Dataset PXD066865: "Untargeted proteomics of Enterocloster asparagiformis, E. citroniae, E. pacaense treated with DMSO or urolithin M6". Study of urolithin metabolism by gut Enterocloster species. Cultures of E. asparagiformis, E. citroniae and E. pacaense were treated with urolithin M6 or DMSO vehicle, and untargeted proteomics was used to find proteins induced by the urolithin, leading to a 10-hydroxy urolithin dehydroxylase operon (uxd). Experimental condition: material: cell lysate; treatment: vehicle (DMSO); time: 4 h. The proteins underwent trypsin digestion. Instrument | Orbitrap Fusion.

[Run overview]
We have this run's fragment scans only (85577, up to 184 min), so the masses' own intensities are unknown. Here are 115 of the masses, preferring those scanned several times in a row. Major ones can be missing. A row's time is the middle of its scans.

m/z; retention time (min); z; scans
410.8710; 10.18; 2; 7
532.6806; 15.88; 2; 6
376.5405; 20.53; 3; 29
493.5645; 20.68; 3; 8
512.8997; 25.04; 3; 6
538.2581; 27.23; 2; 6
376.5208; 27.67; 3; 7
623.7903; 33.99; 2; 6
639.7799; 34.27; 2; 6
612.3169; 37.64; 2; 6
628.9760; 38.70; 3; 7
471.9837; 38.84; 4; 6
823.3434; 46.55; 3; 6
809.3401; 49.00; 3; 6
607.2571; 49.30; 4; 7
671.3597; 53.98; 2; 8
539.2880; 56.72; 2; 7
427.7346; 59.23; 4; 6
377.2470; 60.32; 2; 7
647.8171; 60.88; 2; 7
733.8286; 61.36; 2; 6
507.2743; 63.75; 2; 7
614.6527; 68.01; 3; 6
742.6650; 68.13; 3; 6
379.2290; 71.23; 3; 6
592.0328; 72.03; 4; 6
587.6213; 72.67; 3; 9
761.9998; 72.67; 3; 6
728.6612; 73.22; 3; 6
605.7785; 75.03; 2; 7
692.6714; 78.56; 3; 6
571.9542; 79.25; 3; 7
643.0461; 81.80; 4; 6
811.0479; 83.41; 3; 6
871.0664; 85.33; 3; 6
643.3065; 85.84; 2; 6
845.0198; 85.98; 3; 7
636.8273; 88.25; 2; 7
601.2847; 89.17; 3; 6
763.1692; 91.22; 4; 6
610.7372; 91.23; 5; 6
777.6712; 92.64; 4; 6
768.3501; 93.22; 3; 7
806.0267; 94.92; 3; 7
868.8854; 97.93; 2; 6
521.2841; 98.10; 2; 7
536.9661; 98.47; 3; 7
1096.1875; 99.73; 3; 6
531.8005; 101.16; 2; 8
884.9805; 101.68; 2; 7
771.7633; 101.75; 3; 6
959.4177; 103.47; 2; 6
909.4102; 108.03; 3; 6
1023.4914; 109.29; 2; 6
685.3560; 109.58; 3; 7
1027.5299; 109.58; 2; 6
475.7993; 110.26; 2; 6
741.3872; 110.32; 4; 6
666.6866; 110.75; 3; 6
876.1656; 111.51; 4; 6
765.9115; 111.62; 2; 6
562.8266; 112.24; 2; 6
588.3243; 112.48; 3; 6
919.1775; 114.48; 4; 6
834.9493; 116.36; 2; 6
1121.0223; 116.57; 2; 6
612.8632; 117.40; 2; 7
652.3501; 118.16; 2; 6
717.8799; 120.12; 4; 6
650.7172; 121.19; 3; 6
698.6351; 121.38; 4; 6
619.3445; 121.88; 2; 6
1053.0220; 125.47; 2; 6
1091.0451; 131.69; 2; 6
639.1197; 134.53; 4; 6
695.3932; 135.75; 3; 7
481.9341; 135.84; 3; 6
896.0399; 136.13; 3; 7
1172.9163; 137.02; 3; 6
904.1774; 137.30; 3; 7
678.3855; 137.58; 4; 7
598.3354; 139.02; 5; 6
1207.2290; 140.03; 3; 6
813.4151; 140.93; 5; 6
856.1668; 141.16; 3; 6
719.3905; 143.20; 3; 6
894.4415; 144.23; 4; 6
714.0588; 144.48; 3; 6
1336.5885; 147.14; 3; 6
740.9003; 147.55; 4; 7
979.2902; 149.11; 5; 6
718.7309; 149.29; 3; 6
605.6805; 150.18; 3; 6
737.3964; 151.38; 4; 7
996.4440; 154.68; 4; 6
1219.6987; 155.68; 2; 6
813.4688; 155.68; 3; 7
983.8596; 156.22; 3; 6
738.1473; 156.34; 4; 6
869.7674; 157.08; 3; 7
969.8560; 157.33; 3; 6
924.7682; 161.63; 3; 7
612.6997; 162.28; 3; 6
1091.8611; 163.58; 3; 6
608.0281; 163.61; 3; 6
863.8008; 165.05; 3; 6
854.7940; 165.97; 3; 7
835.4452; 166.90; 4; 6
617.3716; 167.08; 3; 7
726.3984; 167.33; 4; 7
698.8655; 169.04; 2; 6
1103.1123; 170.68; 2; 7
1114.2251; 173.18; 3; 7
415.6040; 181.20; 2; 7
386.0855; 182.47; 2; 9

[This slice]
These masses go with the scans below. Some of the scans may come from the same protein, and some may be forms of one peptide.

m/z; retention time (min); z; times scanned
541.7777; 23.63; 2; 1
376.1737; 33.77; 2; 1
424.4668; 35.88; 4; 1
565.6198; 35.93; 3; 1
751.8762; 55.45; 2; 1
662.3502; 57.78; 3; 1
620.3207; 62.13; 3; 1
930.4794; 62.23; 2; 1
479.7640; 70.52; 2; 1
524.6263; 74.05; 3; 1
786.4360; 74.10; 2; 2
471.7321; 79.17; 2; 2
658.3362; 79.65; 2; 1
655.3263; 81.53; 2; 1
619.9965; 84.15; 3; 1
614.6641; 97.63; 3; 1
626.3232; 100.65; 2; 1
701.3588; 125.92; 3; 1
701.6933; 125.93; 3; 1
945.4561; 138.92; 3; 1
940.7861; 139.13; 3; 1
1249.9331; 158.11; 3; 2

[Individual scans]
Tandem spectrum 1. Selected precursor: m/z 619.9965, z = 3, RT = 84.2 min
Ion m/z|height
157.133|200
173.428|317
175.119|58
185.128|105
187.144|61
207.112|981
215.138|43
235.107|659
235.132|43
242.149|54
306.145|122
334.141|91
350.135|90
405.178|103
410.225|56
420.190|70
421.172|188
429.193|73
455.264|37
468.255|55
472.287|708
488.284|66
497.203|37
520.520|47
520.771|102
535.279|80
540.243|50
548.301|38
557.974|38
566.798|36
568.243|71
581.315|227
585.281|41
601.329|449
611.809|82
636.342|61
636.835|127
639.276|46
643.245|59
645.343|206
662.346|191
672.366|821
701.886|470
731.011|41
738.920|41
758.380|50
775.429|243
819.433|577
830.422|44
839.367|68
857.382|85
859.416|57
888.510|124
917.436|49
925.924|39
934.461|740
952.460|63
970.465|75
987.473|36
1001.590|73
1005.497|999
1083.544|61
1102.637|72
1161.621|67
Proposed sequence: DAHAM(ox)TITLLLNSEGKK
Confidence in the match: 90%
Protein: Tyrosine--tRNA ligase (tyrS, A0A3E2VIU5, Enterocloster citroniae)
Labelled peaks: 775.429 y7; 662.346 y6; 888.510 y8; 857.382 b8; 970.465 b9; 429.193 b8++; 1001.590 y9; 1102.637 y10; 420.190 b8-H2O++; 839.367 b8-H2O; 952.460 b9-H2O; 1083.544 b10; 643.245 b6; 557.974 y15+++; 548.301 y5

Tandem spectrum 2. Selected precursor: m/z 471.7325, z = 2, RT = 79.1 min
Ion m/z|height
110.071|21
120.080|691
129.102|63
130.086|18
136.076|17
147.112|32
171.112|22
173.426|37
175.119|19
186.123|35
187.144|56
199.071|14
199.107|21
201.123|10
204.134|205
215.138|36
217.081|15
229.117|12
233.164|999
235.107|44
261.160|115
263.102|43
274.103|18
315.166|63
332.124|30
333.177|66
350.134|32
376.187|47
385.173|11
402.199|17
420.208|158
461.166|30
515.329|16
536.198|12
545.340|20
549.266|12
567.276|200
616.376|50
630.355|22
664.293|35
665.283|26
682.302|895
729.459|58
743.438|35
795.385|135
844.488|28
Proposed sequence: FIDFSEGK
Confidence in the match: 99%
Protein: Tyrosine--tRNA ligase (tyrS, A0A3E2VIU5, Enterocloster citroniae)
Labelled peaks: 233.164 a2; 682.302 y6; 120.080 imm(F); 204.134 y2; 567.276 y5; 420.208 y4; 795.385 y7; 261.160 b2; 333.177 y3; 129.102 y1-H2O; 315.166 y3-H2O; 376.187 b3; 235.107 internal-FS; 263.102 internal-DF; 186.123 y2-H2O; 664.293 y6-H2O; 350.134 internal-DFS; 147.112 y1; 332.124 internal-DFS-H2O; 665.283 y6-NH3; 130.086 y1-NH3; 274.103 internal-SEG; 402.199 y4-H2O; 217.081 internal-SE; 199.071 internal-SE-H2O; 229.117 internal-ID; 549.266 y5-H2O; 201.123 internal-ID-CO

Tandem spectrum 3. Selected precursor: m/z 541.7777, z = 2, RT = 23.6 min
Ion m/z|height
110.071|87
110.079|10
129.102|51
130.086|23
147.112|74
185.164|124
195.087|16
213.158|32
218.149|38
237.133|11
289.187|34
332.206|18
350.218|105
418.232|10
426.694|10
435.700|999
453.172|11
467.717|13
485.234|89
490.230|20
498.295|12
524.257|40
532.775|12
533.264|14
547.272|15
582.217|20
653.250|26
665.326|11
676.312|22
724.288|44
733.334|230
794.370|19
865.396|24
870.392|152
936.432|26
Proposed sequence: LVHGEEEAAK
Confidence in the match: 99%
Protein: Tyrosine--tRNA ligase (tyrS, A0A3E2VIU5, Enterocloster citroniae)
Labelled peaks: 435.700 y8++; 733.334 y7; 870.392 y8; 185.164 a2; 350.218 b3; 485.234 y9++; 110.071 imm(H); 147.112 y1; 129.102 y1-H2O; 218.149 y2; 289.187 y3; 213.158 b2; 936.432 b9; 865.396 b8; 130.086 y1-NH3; 676.312 y6; 794.370 b7; 332.206 b3-H2O; 195.087 internal-HG; 547.272 y5; 533.264 p-NH3++; 532.775 p-H2O++; 237.133 internal-VH; 453.172 internal-HGEE; 665.326 b6; 426.694 y8-H2O++; 418.232 y4

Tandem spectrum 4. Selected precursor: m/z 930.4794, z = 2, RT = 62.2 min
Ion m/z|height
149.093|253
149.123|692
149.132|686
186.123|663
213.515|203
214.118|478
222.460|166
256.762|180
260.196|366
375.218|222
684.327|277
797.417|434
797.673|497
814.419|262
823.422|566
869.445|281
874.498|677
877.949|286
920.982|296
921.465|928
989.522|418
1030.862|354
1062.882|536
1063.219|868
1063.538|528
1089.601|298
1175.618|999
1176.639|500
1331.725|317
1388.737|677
Proposed sequence: NVEQGGVSVDGSQVKDIK selected as M+1
Confidence in the match: 90%
Protein: a variant or close relative of Tyrosine--tRNA ligase (tyrS, A0A3E2VIU5, Enterocloster citroniae)
Labelled peaks: 1175.618 y11; 921.465 p-NH3++; 874.498 y8; 1388.737 y14; 186.123 a2; 823.422 y16++; 214.118 b2; 989.522 y9; 260.196 y2; 1331.725 y13; 920.982 p-H2O++; 684.327 b7; 814.419 y16-H2O++; 375.218 y3

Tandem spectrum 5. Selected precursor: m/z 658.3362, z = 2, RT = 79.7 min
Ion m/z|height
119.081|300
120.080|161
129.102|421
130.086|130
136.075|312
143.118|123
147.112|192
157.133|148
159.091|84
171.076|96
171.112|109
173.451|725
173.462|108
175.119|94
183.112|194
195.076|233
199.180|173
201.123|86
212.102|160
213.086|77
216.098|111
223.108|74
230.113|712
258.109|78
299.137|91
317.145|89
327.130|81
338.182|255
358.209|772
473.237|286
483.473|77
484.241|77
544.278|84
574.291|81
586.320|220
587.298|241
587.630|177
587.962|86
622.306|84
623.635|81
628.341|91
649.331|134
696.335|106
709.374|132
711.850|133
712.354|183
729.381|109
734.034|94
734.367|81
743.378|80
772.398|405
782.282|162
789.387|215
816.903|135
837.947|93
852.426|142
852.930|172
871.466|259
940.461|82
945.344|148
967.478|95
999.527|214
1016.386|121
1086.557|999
Proposed sequence: TQSGAVWLDPNK
Confidence in the match: 99%
Protein: Tyrosine--tRNA ligase (tyrS, A0A3E2VIU5, Enterocloster citroniae)
Labelled peaks: 1086.557 y10; 358.209 y3; 230.113 b2; 129.102 y1-H2O; 772.398 y6; 473.237 y4; 871.466 y7; 586.320 y5; 999.527 y9; 147.112 y1; 212.102 b2-H2O; 649.331 p-H2O++; 130.086 y1-NH3; 143.118 internal-AV-CO; 216.098 internal-QS; 171.112 internal-AV; 299.137 b3-H2O; 317.145 b3; 544.278 b6; 159.091 imm(W); 327.130 internal-DPN; 213.086 b2-NH3

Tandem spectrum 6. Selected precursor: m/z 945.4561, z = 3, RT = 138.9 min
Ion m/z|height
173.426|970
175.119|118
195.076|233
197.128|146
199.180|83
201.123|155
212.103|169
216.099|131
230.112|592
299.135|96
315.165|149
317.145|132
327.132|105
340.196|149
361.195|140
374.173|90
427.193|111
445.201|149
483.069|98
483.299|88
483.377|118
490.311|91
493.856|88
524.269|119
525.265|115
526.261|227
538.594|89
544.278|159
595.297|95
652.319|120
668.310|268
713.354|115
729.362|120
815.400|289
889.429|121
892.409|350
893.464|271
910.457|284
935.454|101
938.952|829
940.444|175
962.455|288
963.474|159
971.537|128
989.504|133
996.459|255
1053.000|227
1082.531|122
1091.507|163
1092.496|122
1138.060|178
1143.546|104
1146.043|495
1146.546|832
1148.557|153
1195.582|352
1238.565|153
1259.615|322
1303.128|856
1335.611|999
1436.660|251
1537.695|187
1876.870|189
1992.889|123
Relative to scan 5, the neutral mass is about 1518.69 Da heavier. Recurring here: that scan's b2, b3 and b6. Shifted by that mass: that scan's y3 to 1876.870 (y14 here).
Proposed sequence: TQSGAVWLDPNKTTPFEFYQYWR
Confidence in the match: 99%
Protein: a variant or close relative of Tyrosine--tRNA ligase (tyrS, A0A3E2VIU5, Enterocloster citroniae)
Labelled peaks: 1335.611 y9; 1303.128 y21++; 1146.546 y17++ M+1; 938.952 y14++; 230.112 b2; 1146.043 y17++; 1195.582 y18++; 1259.615 y20++; 815.400 y5; 962.455 y6; 668.310 y9++; 996.459 y15++; 1436.660 y10; 526.261 b6-H2O; 1053.000 y16++; 1876.870 y14; 1537.695 y11; 940.444 b9-H2O; 212.103 b2-H2O; 1091.507 y7; 544.278 b6; 1238.565 y8; 445.201 b5; 340.196 internal-PNK; 315.165 internal-SGAV; 361.195 y2; 317.145 b3; 216.099 internal-QS; 652.319 y4; 524.269 y3; 175.119 y1; 427.193 b5-H2O; 327.132 internal-DPN; 299.135 b3-H2O; 374.173 b4

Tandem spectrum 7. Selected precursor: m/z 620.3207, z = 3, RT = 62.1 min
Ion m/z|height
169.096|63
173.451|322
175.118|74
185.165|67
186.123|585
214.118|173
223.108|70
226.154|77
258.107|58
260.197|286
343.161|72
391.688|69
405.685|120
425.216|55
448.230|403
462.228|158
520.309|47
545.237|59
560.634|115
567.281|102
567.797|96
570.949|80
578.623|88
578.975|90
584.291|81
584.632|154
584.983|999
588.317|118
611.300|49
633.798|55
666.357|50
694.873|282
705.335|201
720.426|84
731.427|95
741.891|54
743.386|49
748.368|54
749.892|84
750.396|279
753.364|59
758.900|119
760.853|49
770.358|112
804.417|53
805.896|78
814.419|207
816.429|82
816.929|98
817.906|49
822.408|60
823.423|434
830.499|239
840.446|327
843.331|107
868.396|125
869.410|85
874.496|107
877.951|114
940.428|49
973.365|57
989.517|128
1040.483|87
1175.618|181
Proposed sequence: NVEQGGVSVDGSQVKDIK
Confidence in the match: 90%
Protein: a variant or close relative of Tyrosine--tRNA ligase (tyrS, A0A3E2VIU5, Enterocloster citroniae)
Labelled peaks: 186.123 a2; 823.423 y16++; 260.197 y2; 694.873 y14++; 750.396 y15-NH3++; 814.419 y16-H2O++; 1175.618 y11; 214.118 b2; 989.517 y9; 758.900 y15++; 588.317 y11++; 874.496 y8; 749.892 y15-H2O++; 343.161 b3; 666.357 y13++

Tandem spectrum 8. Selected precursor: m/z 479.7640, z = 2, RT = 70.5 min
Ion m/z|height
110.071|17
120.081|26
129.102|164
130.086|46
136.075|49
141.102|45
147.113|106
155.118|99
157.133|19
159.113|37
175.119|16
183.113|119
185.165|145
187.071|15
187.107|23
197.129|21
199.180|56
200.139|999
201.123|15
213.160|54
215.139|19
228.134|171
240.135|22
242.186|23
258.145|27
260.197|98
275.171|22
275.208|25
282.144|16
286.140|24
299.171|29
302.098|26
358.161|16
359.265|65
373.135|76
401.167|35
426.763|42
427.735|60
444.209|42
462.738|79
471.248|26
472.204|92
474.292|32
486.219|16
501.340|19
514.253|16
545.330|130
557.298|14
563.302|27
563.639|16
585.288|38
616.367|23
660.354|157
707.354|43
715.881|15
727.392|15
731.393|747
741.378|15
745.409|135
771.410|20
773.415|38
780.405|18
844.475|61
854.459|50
Proposed sequence: NIADADVLK
Confidence in the match: 99%
Protein: Tyrosine--tRNA ligase (tyrS, A0A3E2VIU5, Enterocloster citroniae)
Labelled peaks: 200.139 a2; 731.393 y7; 228.134 b2; 129.102 y1-H2O; 660.354 y6; 185.165 internal-VL-CO; 545.330 y5; 147.113 y1; 260.197 y2; 373.135 internal-ADAD; 359.265 y3; 844.475 y8; 213.160 internal-VL; 130.086 y1-NH3; 401.167 internal-DADV; 474.292 y4; 299.171 b3; 471.248 p-NH3++; 302.098 internal-DAD; 286.140 internal-ADV; 242.186 y2-H2O; 282.144 b3-NH3; 187.071 internal-AD

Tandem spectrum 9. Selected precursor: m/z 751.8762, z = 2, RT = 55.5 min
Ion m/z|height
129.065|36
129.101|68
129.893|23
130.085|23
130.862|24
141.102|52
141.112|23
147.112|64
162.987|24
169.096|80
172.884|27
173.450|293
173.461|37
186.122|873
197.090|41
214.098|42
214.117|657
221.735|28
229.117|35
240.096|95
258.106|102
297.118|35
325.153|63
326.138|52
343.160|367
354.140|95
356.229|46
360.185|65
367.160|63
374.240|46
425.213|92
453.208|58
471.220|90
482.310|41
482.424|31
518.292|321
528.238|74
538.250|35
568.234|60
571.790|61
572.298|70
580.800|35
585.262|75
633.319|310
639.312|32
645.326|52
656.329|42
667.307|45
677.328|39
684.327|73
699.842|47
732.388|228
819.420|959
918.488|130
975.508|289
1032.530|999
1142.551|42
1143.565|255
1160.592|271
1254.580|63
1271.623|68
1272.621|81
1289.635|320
Compared with scan 7, this peptide measures about 356.20 Da lighter. Recurring here: that scan's b2 and b3. Shifted by that mass, divided by the ion's charge: that scan's y8 to 518.292 (y5 here), y9 to 633.319 (y6 here), y11 to 819.420 (y8 here), y15++ to 580.800 (y12++ here), y16++ to 645.326 (y13++ here).
Proposed sequence: NVEQGGVSVDGSQVK
Confidence in the match: 99%
Protein: a variant or close relative of Tyrosine--tRNA ligase (tyrS, A0A3E2VIU5, Enterocloster citroniae)
Labelled peaks: 1032.530 y11; 819.420 y8; 186.122 a2; 214.117 b2; 343.160 b3; 518.292 y5; 1289.635 y13; 633.319 y6; 975.508 y10; 1160.592 y12; 1143.565 y12-NH3; 732.388 y7; 918.488 y9; 258.106 internal-EQ; 240.096 internal-EQ-H2O; 471.220 b4; 1272.621 y13-NH3; 585.262 b6; 528.238 b5; 684.327 b7; 1271.623 y13-H2O; 129.101 y1-H2O; 147.112 y1; 325.153 b3-H2O; 571.790 y12-H2O++; 568.234 b6-NH3; 453.208 b4-H2O; 326.138 b3-NH3; 645.326 y13++; 374.240 y3; 356.229 y3-H2O; 667.307 b7-NH3; 197.090 b2-NH3; 580.800 y12++; 229.117 internal-VE; 130.085 y1-NH3

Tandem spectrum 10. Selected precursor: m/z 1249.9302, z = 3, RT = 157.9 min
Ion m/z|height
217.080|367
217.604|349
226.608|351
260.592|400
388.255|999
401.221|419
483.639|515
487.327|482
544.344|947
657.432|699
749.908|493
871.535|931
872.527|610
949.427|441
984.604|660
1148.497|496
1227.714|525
Proposed sequence: ALFESGGNTANM(ox)PTYQLTDEDFTDGAIDVLGVLQK selected as M+1
Confidence in the match: 60%
Protein: Tyrosine--tRNA ligase (tyrS, A0A3E2VIU5, Enterocloster citroniae), if the peptide is right
Labelled peaks: 388.255 y3; 544.344 y5; 871.535 y8; 657.432 y6; 984.604 y9; 1227.714 y12; 487.327 y4

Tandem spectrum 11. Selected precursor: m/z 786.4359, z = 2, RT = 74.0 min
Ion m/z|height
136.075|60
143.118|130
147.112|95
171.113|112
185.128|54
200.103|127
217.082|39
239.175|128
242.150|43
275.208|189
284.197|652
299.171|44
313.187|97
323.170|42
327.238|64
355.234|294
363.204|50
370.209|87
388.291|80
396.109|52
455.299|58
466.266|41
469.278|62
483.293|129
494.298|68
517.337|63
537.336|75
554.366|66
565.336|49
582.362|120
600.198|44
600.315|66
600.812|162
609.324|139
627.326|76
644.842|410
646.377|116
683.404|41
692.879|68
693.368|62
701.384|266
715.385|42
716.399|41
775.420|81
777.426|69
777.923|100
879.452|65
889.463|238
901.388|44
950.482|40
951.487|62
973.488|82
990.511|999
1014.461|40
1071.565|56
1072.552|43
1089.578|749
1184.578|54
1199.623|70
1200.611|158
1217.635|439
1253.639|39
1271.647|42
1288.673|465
Proposed sequence: GLIAQVTNEEEIKK
Confidence in the match: 99%
Protein: Tyrosine--tRNA ligase (tyrS, A0A3E2VIU5, Enterocloster citroniae)
Labelled peaks: 990.511 y8; 1089.578 y9; 284.197 b3; 1288.673 y11; 1217.635 y10; 644.842 y11++; 355.234 b4; 701.384 y12++; 889.463 y7; 275.208 y2; 600.812 y10-NH3++; 1200.611 y10-NH3; 609.324 y10++; 143.118 a2; 483.293 b5; 200.103 internal-AQ; 582.362 b6; 646.377 y5; 171.113 b2; 777.923 p-NH3++; 313.187 internal-IAQ; 147.112 y1; 973.488 y8-NH3; 775.420 y6; 388.291 y3; 1199.623 y10-H2O; 777.426 p-H2O++; 600.315 y10-H2O++; 554.366 a6; 327.238 a4; 517.337 y4; 455.299 a5; 1071.565 y9-H2O; 185.128 internal-IA; 1184.578 b11; 565.336 b6-NH3; 299.171 internal-AQV; 1072.552 y9-NH3; 1271.647 y11-NH3; 683.404 b7; 466.266 b5-NH3

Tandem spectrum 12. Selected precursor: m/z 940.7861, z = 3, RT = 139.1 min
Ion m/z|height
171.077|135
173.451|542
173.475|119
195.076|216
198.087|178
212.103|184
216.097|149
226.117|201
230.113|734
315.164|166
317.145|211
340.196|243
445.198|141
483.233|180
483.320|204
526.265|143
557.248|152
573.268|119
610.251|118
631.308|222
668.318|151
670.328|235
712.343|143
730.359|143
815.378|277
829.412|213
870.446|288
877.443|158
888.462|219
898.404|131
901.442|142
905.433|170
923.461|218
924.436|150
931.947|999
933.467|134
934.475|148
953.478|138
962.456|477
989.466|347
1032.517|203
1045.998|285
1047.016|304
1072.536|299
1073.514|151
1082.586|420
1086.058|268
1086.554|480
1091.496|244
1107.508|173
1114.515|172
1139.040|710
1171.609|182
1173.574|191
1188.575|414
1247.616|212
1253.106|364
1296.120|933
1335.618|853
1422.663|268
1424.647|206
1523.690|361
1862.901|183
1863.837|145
Relative to scan 5, this peptide measures about 1504.68 Da heavier. The peaks in common include that scan's b2 and b3. Shifted by that mass: that scan's y3 to 1862.901 (y14 here).
Proposed sequence: TQSGAVWLDPNKTSPFEFYQYWR
Confidence in the match: 99%
Protein: Tyrosine--tRNA ligase (tyrS, A0A3E2VIU5, Enterocloster citroniae)
Labelled peaks: 931.947 y14++; 1296.120 y21++; 1335.618 y9; 230.113 b2; 1139.040 y17++; 962.456 y6; 1188.575 y18++; 1523.690 y11; 989.466 y15++; 1045.998 y16++; 815.378 y5; 1422.663 y10; 1091.496 y7; 340.196 internal-PNK; 317.145 b3; 212.103 b2-H2O; 1862.901 y14; 198.087 internal-QS-H2O; 315.164 internal-SGAV; 668.318 y9++; 216.097 internal-QS; 526.265 b6-H2O; 712.343 b7-H2O; 730.359 b7; 445.198 b5

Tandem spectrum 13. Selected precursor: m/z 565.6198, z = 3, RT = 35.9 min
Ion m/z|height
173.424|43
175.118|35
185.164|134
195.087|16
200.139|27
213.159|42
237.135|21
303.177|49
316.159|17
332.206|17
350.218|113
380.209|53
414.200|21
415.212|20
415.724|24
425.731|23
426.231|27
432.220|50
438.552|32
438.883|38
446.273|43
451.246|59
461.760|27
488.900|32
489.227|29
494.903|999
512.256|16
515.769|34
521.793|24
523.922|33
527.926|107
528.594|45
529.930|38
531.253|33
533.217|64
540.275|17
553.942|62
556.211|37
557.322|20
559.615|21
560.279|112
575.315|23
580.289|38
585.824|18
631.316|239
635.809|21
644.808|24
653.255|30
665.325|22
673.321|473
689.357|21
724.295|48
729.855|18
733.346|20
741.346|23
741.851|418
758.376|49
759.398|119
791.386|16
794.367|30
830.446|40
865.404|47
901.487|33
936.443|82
Against scan 3, the neutral mass is about 612.30 Da heavier. Recurring here: that scan's b2, b3, b6, b7, b8 and b9. Moved by the same mass, divided by the ion's charge: scan 3's y2 to 830.446 (y8 here), y3 to 901.487 (y9 here), y8++ to 741.851 (y14++ here), y9++ to 791.386 (y15++ here).
Proposed sequence: LVHGEEEAAKAQEGAR
Confidence in the match: 99%
Protein: Tyrosine--tRNA ligase (tyrS, A0A3E2VIU5, Enterocloster citroniae)
Labelled peaks: 494.903 y14+++; 673.321 y13++; 741.851 y14++; 631.316 y6; 185.164 a2; 350.218 b3; 560.279 y5; 527.926 y15+++; 936.443 b9; 451.246 y9++; 380.209 y7++; 432.220 y4; 303.177 y3; 865.404 b8; 213.159 b2; 830.446 y8; 580.289 y11++; 175.118 y1; 515.769 y10++; 901.487 y9; 794.367 b7; 200.139 internal-AK; 644.808 y12++; 415.724 y8++; 665.325 b6; 559.615 p-H2O+++; 635.809 y12-H2O++; 237.135 internal-VH; 332.206 b3-H2O; 316.159 y6++; 195.087 internal-HG; 791.386 y15++

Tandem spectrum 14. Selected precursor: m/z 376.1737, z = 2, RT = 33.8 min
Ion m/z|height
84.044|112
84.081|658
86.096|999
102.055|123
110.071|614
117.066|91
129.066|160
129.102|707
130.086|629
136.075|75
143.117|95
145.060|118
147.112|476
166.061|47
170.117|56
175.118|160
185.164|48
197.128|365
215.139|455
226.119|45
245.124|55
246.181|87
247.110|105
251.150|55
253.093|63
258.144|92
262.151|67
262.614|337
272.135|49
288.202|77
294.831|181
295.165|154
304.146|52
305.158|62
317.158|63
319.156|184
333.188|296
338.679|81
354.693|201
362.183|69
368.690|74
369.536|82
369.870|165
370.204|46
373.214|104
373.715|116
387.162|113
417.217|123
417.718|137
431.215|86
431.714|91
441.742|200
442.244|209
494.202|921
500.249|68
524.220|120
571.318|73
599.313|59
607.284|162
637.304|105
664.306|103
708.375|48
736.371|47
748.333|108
Proposed sequence: SGLC[+58.0055]ASR
Confidence in the match: 90%
Protein: Tyrosine--tRNA ligase (tyrS, A0A3E2VIU5, Enterocloster citroniae)
Labelled peaks: 86.096 imm(L/I); 494.202 y4; 333.188 y3; 607.284 y5; 175.118 y1; 145.060 b2; 664.306 y6; 258.144 b3; 117.066 a2; 262.151 y2; 245.124 y2-NH3; 304.146 y5++

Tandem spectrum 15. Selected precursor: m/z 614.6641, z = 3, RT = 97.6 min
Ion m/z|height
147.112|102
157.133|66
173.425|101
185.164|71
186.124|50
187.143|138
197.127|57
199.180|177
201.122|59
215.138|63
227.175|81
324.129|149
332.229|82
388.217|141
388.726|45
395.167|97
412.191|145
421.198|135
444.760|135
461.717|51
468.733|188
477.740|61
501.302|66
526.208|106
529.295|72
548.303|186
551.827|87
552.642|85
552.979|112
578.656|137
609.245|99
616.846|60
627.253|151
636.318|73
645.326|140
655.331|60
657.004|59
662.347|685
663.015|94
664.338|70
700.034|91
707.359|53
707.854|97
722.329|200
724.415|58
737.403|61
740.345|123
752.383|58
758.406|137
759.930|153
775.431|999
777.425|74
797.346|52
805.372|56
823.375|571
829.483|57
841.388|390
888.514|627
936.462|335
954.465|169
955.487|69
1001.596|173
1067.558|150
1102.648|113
Compared with scan 1, this peptide measures about 16.00 Da lighter. Recurring here: scan 1's y5, y6, y7, y8, y9 and y10. Moved by the same mass, divided by the ion's charge: that scan's b6 to 627.253, b8 to 841.388, b8++ to 421.198, b9 to 954.465, b10 to 1067.558.
Proposed sequence: DAHAMTITLLLNSEGKK
Confidence in the match: 99%
Protein: Tyrosine--tRNA ligase (tyrS, A0A3E2VIU5, Enterocloster citroniae)
Labelled peaks: 775.431 y7; 662.347 y6; 888.514 y8; 823.375 b8-H2O; 841.388 b8; 936.462 b9-H2O; 722.329 b7-H2O; 468.733 b9-H2O++; 548.303 y5; 199.180 internal-LL-CO; 1001.596 y9; 954.465 b9; 759.930 y14++; 627.253 b6; 1067.558 b10; 324.129 b3; 412.191 b8-H2O++; 388.217 y7++; 645.326 y6-NH3; 187.143 internal-TI-CO; 758.406 y7-NH3; 444.760 y8++; 421.198 b8++; 740.345 b7; 1102.648 y10; 552.979 y15+++ M+1; 526.208 b5; 147.112 y1; 609.245 b6-H2O; 395.167 b4; 551.827 y10++; 552.642 y15+++; 332.229 y3; 227.175 internal-LL; 501.302 y9++; 215.138 internal-TI; 477.740 b9++; 724.415 y13++; 197.127 internal-TI-H2O; 186.124 internal-GK

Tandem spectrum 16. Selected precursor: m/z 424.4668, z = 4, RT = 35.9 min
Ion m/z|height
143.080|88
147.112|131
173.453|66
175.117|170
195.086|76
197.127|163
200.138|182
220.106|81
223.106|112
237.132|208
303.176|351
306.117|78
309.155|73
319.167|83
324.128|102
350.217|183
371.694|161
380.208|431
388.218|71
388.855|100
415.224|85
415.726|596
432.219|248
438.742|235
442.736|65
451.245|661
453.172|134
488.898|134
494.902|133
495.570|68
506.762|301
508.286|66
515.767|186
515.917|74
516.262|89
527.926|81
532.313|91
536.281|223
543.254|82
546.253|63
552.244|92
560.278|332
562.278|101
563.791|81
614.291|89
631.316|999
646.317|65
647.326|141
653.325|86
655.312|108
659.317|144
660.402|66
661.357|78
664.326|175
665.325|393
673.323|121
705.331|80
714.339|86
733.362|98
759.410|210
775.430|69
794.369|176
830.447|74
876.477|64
The same neutral mass as scan 13, in a different charge state and at about the same time. The peaks in common include that scan's y7++, y8, y8++, y9++, y10++, y13++, y14+++ and y15+++.
Proposed sequence: LVHGEEEAAKAQEGAR
Confidence in the match: 99%
Protein: Tyrosine--tRNA ligase (tyrS, A0A3E2VIU5, Enterocloster citroniae)
Labelled peaks: 631.316 y6; 451.245 y9++; 415.726 y8++; 380.208 y7++; 665.325 b6; 303.176 y3; 560.278 y5; 506.762 y10-H2O++; 432.219 y4; 536.281 b5; 759.410 y7; 237.132 internal-VH; 515.767 y10++; 350.217 b3; 200.138 internal-AK; 794.369 b7; 175.117 y1; 371.694 y7-NH3++; 453.172 internal-HGEE; 494.902 y14+++; 673.323 y13++; 324.128 internal-HGE; 614.291 y6-NH3; 143.080 internal-AA; 543.254 y5-NH3; 527.926 y15+++; 306.117 internal-HGE-H2O; 195.086 internal-HG; 830.447 y8; 508.286 a5; 442.736 y9-NH3++

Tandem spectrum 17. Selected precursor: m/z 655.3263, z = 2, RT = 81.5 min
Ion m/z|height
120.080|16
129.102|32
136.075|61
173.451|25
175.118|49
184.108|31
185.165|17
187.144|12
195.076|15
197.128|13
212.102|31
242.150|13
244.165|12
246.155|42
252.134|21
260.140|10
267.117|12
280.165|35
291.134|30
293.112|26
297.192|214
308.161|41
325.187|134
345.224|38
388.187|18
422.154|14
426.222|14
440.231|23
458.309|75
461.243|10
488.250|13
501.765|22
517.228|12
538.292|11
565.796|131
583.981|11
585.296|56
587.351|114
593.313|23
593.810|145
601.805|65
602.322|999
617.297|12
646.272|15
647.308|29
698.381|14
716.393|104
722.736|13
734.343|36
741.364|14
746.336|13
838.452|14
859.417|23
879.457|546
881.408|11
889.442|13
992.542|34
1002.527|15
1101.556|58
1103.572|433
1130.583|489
Proposed sequence: (ac)-M(ox)QIYEELVAR
Confidence in the match: 99%
Protein: Tyrosine--tRNA ligase (tyrS, A0A3E2VIU5, Enterocloster citroniae)
Labelled peaks: 879.457 y7; 1103.572 y9-NH3; 587.351 y5; 716.393 y6; 458.309 y4; 136.075 imm(Y); 175.118 y1; 246.155 y2; 345.224 y3; 992.542 y8; 440.231 y7++; 698.381 y6-H2O; 422.154 internal-YEE

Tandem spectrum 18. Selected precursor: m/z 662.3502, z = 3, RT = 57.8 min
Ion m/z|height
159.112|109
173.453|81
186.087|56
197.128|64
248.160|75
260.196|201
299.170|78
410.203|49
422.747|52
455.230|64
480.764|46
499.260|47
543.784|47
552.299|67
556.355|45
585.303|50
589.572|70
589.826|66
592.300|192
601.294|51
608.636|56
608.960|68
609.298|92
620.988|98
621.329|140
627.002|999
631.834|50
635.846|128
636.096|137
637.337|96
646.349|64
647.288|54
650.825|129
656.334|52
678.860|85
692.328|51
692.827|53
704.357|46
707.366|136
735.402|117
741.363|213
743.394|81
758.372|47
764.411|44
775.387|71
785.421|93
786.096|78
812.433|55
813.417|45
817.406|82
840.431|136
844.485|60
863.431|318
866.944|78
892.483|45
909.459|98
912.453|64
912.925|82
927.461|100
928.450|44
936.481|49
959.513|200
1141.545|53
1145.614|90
Proposed sequence: RNVEQGGVSVDGNAVKDIK
Confidence in the match: 90%
Protein: Tyrosine--tRNA ligase (tyrS, A0A3E2VIU5, Enterocloster citroniae)
Labelled peaks: 863.431 b17++; 741.363 b7; 260.196 y2; 959.513 y9; 840.431 b8; 927.461 b9; 909.459 b9-H2O; 1145.614 y11; 455.230 b9-H2O++; 844.485 y8; 812.433 a8; 692.827 b14++ M+1; 422.747 y8++; 692.328 b14++; 499.260 b4

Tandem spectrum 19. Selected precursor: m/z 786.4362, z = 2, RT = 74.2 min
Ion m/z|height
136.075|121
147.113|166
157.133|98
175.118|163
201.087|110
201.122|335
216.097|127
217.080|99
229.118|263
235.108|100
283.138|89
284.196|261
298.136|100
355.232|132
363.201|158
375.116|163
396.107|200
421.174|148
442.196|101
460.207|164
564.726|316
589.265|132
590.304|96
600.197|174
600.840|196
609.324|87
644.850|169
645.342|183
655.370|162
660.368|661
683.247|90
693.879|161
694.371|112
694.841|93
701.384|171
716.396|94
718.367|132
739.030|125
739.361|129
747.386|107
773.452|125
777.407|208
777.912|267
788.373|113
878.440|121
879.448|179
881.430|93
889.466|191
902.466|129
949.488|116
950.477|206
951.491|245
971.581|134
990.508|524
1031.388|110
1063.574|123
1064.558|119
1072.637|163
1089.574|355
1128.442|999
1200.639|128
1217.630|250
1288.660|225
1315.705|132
The same precursor as scan 11 and at about the same time. Shared peaks include that scan's y7, y8, y9, y10, y10++, y11, y11++ and y12++.
Proposed sequence: GLIAQVTNEEEIKK
Confidence in the match: 99%
Protein: Tyrosine--tRNA ligase (tyrS, A0A3E2VIU5, Enterocloster citroniae)
Labelled peaks: 990.508 y8; 1089.574 y9; 777.912 p-NH3++; 284.196 b3; 1217.630 y10; 1288.660 y11; 889.466 y7; 701.384 y12++; 644.850 y11++; 147.113 y1; 355.232 b4; 609.324 y10++

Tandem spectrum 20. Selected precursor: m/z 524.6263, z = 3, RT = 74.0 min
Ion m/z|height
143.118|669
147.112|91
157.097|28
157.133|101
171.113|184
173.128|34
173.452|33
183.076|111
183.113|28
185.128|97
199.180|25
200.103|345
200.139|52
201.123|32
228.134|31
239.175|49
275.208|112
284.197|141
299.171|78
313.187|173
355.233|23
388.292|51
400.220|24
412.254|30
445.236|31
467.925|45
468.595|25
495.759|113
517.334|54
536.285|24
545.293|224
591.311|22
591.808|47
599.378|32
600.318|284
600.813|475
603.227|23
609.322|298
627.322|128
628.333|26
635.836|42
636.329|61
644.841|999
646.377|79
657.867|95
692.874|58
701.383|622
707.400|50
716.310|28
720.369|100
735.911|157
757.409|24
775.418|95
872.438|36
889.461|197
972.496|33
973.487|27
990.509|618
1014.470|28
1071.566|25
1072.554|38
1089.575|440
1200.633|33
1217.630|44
The same neutral mass as scan 11, in a different charge state and at about the same time. Recurring here: that scan's y6, y7, y8, y9, y10, y10++, y11++ and y12++.
Proposed sequence: GLIAQVTNEEEIKK
Confidence in the match: 99%
Protein: Tyrosine--tRNA ligase (tyrS, A0A3E2VIU5, Enterocloster citroniae)
Labelled peaks: 644.841 y11++; 143.118 a2; 701.383 y12++; 990.509 y8; 600.813 y10-NH3++; 1089.575 y9; 200.103 internal-AQ; 609.322 y10++; 600.318 y10-H2O++; 545.293 y9++; 889.461 y7; 171.113 b2; 313.187 internal-IAQ; 284.197 b3; 495.759 y8++; 275.208 y2; 157.133 internal-IA-CO; 185.128 internal-IA; 775.418 y6; 147.112 y1; 646.377 y5; 299.171 internal-AQV; 636.329 y11-NH3++; 692.874 y12-NH3++; 517.334 y4; 200.139 internal-QV-CO; 388.292 y3; 467.925 y12+++; 1217.630 y10; 635.836 y11-H2O++; 1072.554 y9-NH3; 872.438 y7-NH3; 173.128 internal-VT-CO; 972.496 y8-H2O; 201.123 internal-VT; 228.134 internal-QV; 445.236 y7++; 412.254 internal-IAQV; 183.113 internal-VT-H2O; 973.487 y8-NH3; 1071.566 y9-H2O; 536.285 y9-H2O++; 400.220 internal-AQVT; 757.409 y6-H2O; 355.233 b4

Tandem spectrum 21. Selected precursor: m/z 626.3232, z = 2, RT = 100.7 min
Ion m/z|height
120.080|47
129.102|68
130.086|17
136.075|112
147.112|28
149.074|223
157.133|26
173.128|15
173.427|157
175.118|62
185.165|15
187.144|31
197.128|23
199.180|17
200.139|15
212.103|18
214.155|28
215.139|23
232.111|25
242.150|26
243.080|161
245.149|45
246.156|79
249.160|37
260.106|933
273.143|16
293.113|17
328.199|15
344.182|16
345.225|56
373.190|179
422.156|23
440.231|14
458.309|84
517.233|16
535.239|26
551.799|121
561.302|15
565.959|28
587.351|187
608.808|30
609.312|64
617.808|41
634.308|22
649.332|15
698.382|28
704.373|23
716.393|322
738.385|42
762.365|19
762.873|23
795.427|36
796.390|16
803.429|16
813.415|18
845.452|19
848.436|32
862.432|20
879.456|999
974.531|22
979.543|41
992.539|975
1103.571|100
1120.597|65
Relative to scan 17, this peptide measures about 58.01 Da lighter. Shared peaks include that scan's y2, y3, y4, y5, y6, y7, y7++ and y8.
Proposed sequence: MQIYEELVAR
Confidence in the match: 99%
Protein: Tyrosine--tRNA ligase (tyrS, A0A3E2VIU5, Enterocloster citroniae)
Labelled peaks: 879.456 y7; 992.539 y8; 260.106 b2; 716.393 y6; 587.351 y5; 373.190 b3; 243.080 b2-NH3; 551.799 y9-H2O++; 136.075 imm(Y); 1103.571 y9-NH3; 458.309 y4; 246.156 y2; 1120.597 y9; 175.118 y1; 345.225 y3; 617.808 p-NH3++; 214.155 internal-QI-CO; 698.382 y6-H2O; 242.150 internal-QI; 535.239 internal-IYEE; 232.111 a2; 422.156 internal-YEE; 974.531 y8-H2O; 862.432 y7-NH3; 293.113 internal-YE; 328.199 y3-NH3; 440.231 y7++

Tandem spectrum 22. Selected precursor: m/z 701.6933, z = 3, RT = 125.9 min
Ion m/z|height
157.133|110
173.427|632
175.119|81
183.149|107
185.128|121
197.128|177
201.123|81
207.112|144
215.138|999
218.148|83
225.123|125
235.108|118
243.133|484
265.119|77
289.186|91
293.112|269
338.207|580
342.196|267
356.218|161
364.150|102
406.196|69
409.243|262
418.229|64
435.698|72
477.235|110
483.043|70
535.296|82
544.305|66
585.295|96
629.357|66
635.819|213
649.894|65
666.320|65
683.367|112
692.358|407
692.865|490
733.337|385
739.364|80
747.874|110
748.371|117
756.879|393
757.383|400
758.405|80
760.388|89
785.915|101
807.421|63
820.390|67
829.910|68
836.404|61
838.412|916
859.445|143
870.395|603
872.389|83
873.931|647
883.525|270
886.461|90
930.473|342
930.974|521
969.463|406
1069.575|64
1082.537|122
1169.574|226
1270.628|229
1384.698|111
Proposed sequence: EILAYELTSLVHGEEEAAK selected as M+1
Confidence in the match: 99%
Protein: Tyrosine--tRNA ligase (tyrS, A0A3E2VIU5, Enterocloster citroniae)
Labelled peaks: 215.138 a2; 838.412 y15++; 873.931 y16++; 870.395 y8; 338.207 b3-H2O; 930.974 y17++ M+1; 692.865 y13++ M+1; 243.133 b2; 692.358 y13++; 969.463 y9; 757.383 y14++ M+1; 756.879 y14++; 733.337 y7; 930.473 y17++; 293.112 internal-YE; 409.243 b4-H2O; 1270.628 y12; 1169.574 y11; 635.819 y12++; 356.218 b3; 207.112 internal-AY-CO; 225.123 b2-H2O; 1082.537 y10; 185.128 internal-LA; 235.108 internal-AY; 748.371 y14-NH3++; 157.133 internal-LA-CO; 477.235 internal-LAYE; 747.874 y14-H2O++; 364.150 internal-AYE; 585.295 y11++; 289.186 y3; 218.148 y2; 201.123 y2-NH3; 265.119 internal-YE-CO; 435.698 y8++; 406.196 internal-YEL; 418.229 y4

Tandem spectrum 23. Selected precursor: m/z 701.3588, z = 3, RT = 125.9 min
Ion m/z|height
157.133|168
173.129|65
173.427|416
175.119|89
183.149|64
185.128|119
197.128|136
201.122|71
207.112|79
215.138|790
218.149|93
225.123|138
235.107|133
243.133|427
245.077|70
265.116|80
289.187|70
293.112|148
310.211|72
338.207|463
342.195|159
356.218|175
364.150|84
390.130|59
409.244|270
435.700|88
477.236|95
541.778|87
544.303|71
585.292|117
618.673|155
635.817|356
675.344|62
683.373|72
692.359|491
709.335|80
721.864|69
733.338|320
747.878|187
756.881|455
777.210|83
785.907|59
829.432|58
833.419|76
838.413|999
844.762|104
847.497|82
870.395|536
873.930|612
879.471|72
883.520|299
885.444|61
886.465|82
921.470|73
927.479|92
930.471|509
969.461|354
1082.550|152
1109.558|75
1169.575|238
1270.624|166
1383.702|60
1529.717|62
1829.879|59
Compared with scan 3, this peptide measures about 1019.51 Da heavier. Recurring here: that scan's y2, y3, y7, y8 and y8++.
Proposed sequence: EILAYELTSLVHGEEEAAK
Confidence in the match: 99%
Protein: Tyrosine--tRNA ligase (tyrS, A0A3E2VIU5, Enterocloster citroniae)
Labelled peaks: 838.413 y15++; 215.138 a2; 873.930 y16++; 870.395 y8; 930.471 y17++; 692.359 y13++; 338.207 b3-H2O; 756.881 y14++; 243.133 b2; 635.817 y12++; 969.461 y9; 733.338 y7; 409.244 b4-H2O; 1169.575 y11; 747.878 y14-H2O++; 356.218 b3; 157.133 internal-LA-CO; 1270.624 y12; 1082.550 y10; 293.112 internal-YE; 225.123 b2-H2O; 235.107 internal-AY; 185.128 internal-LA; 585.292 y11++; 477.236 internal-LAYE; 218.149 y2; 435.700 y8++; 541.778 y10++; 364.150 internal-AYE; 265.116 internal-YE-CO; 207.112 internal-AY-CO; 921.470 y17-H2O++; 201.122 y2-NH3; 289.187 y3; 1383.702 y13

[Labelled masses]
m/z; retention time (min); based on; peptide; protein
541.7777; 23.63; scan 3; LVHGEEEAAK; tyrS
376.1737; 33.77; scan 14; SGLC[+58.0055]ASR; tyrS
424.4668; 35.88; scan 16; LVHGEEEAAKAQEGAR; tyrS
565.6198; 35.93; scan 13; LVHGEEEAAKAQEGAR; tyrS
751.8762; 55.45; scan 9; NVEQGGVSVDGSQVK; a variant or close relative of tyrS
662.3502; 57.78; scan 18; RNVEQGGVSVDGNAVKDIK; tyrS
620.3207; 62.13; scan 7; NVEQGGVSVDGSQVKDIK; a variant or close relative of tyrS
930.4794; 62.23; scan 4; NVEQGGVSVDGSQVKDIK selected as M+1; a variant or close relative of tyrS
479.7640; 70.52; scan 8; NIADADVLK; tyrS
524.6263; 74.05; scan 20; GLIAQVTNEEEIKK; tyrS
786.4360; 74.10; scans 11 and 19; GLIAQVTNEEEIKK; tyrS
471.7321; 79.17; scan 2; FIDFSEGK; tyrS
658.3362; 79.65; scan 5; TQSGAVWLDPNK; tyrS
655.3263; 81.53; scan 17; (ac)-M(ox)QIYEELVAR; tyrS
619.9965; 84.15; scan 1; DAHAM(ox)TITLLLNSEGKK; tyrS
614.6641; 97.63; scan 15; DAHAMTITLLLNSEGKK; tyrS
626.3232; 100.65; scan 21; MQIYEELVAR; tyrS
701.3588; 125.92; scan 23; EILAYELTSLVHGEEEAAK; tyrS
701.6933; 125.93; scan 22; EILAYELTSLVHGEEEAAK selected as M+1; tyrS
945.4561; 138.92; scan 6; TQSGAVWLDPNKTTPFEFYQYWR; a variant or close relative of tyrS
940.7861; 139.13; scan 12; TQSGAVWLDPNKTSPFEFYQYWR; tyrS
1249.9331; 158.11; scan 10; ALFESGGNTANM(ox)PTYQLTDEDFTDGAIDVLGVLQK selected as M+1 (uncertain); tyrS, if the peptide is right

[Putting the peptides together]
- Scans 1, 2, 3, 4, 5, 6, 7, 8, 9, 11, 12, 13, 14, 15, 16, 17, 18, 19, 20, 21, 22 and 23: 15 peptides of Tyrosine--tRNA ligase (tyrS, A0A3E2VIU5, Enterocloster citroniae) or of its close relatives. Scan 10 may belong here too.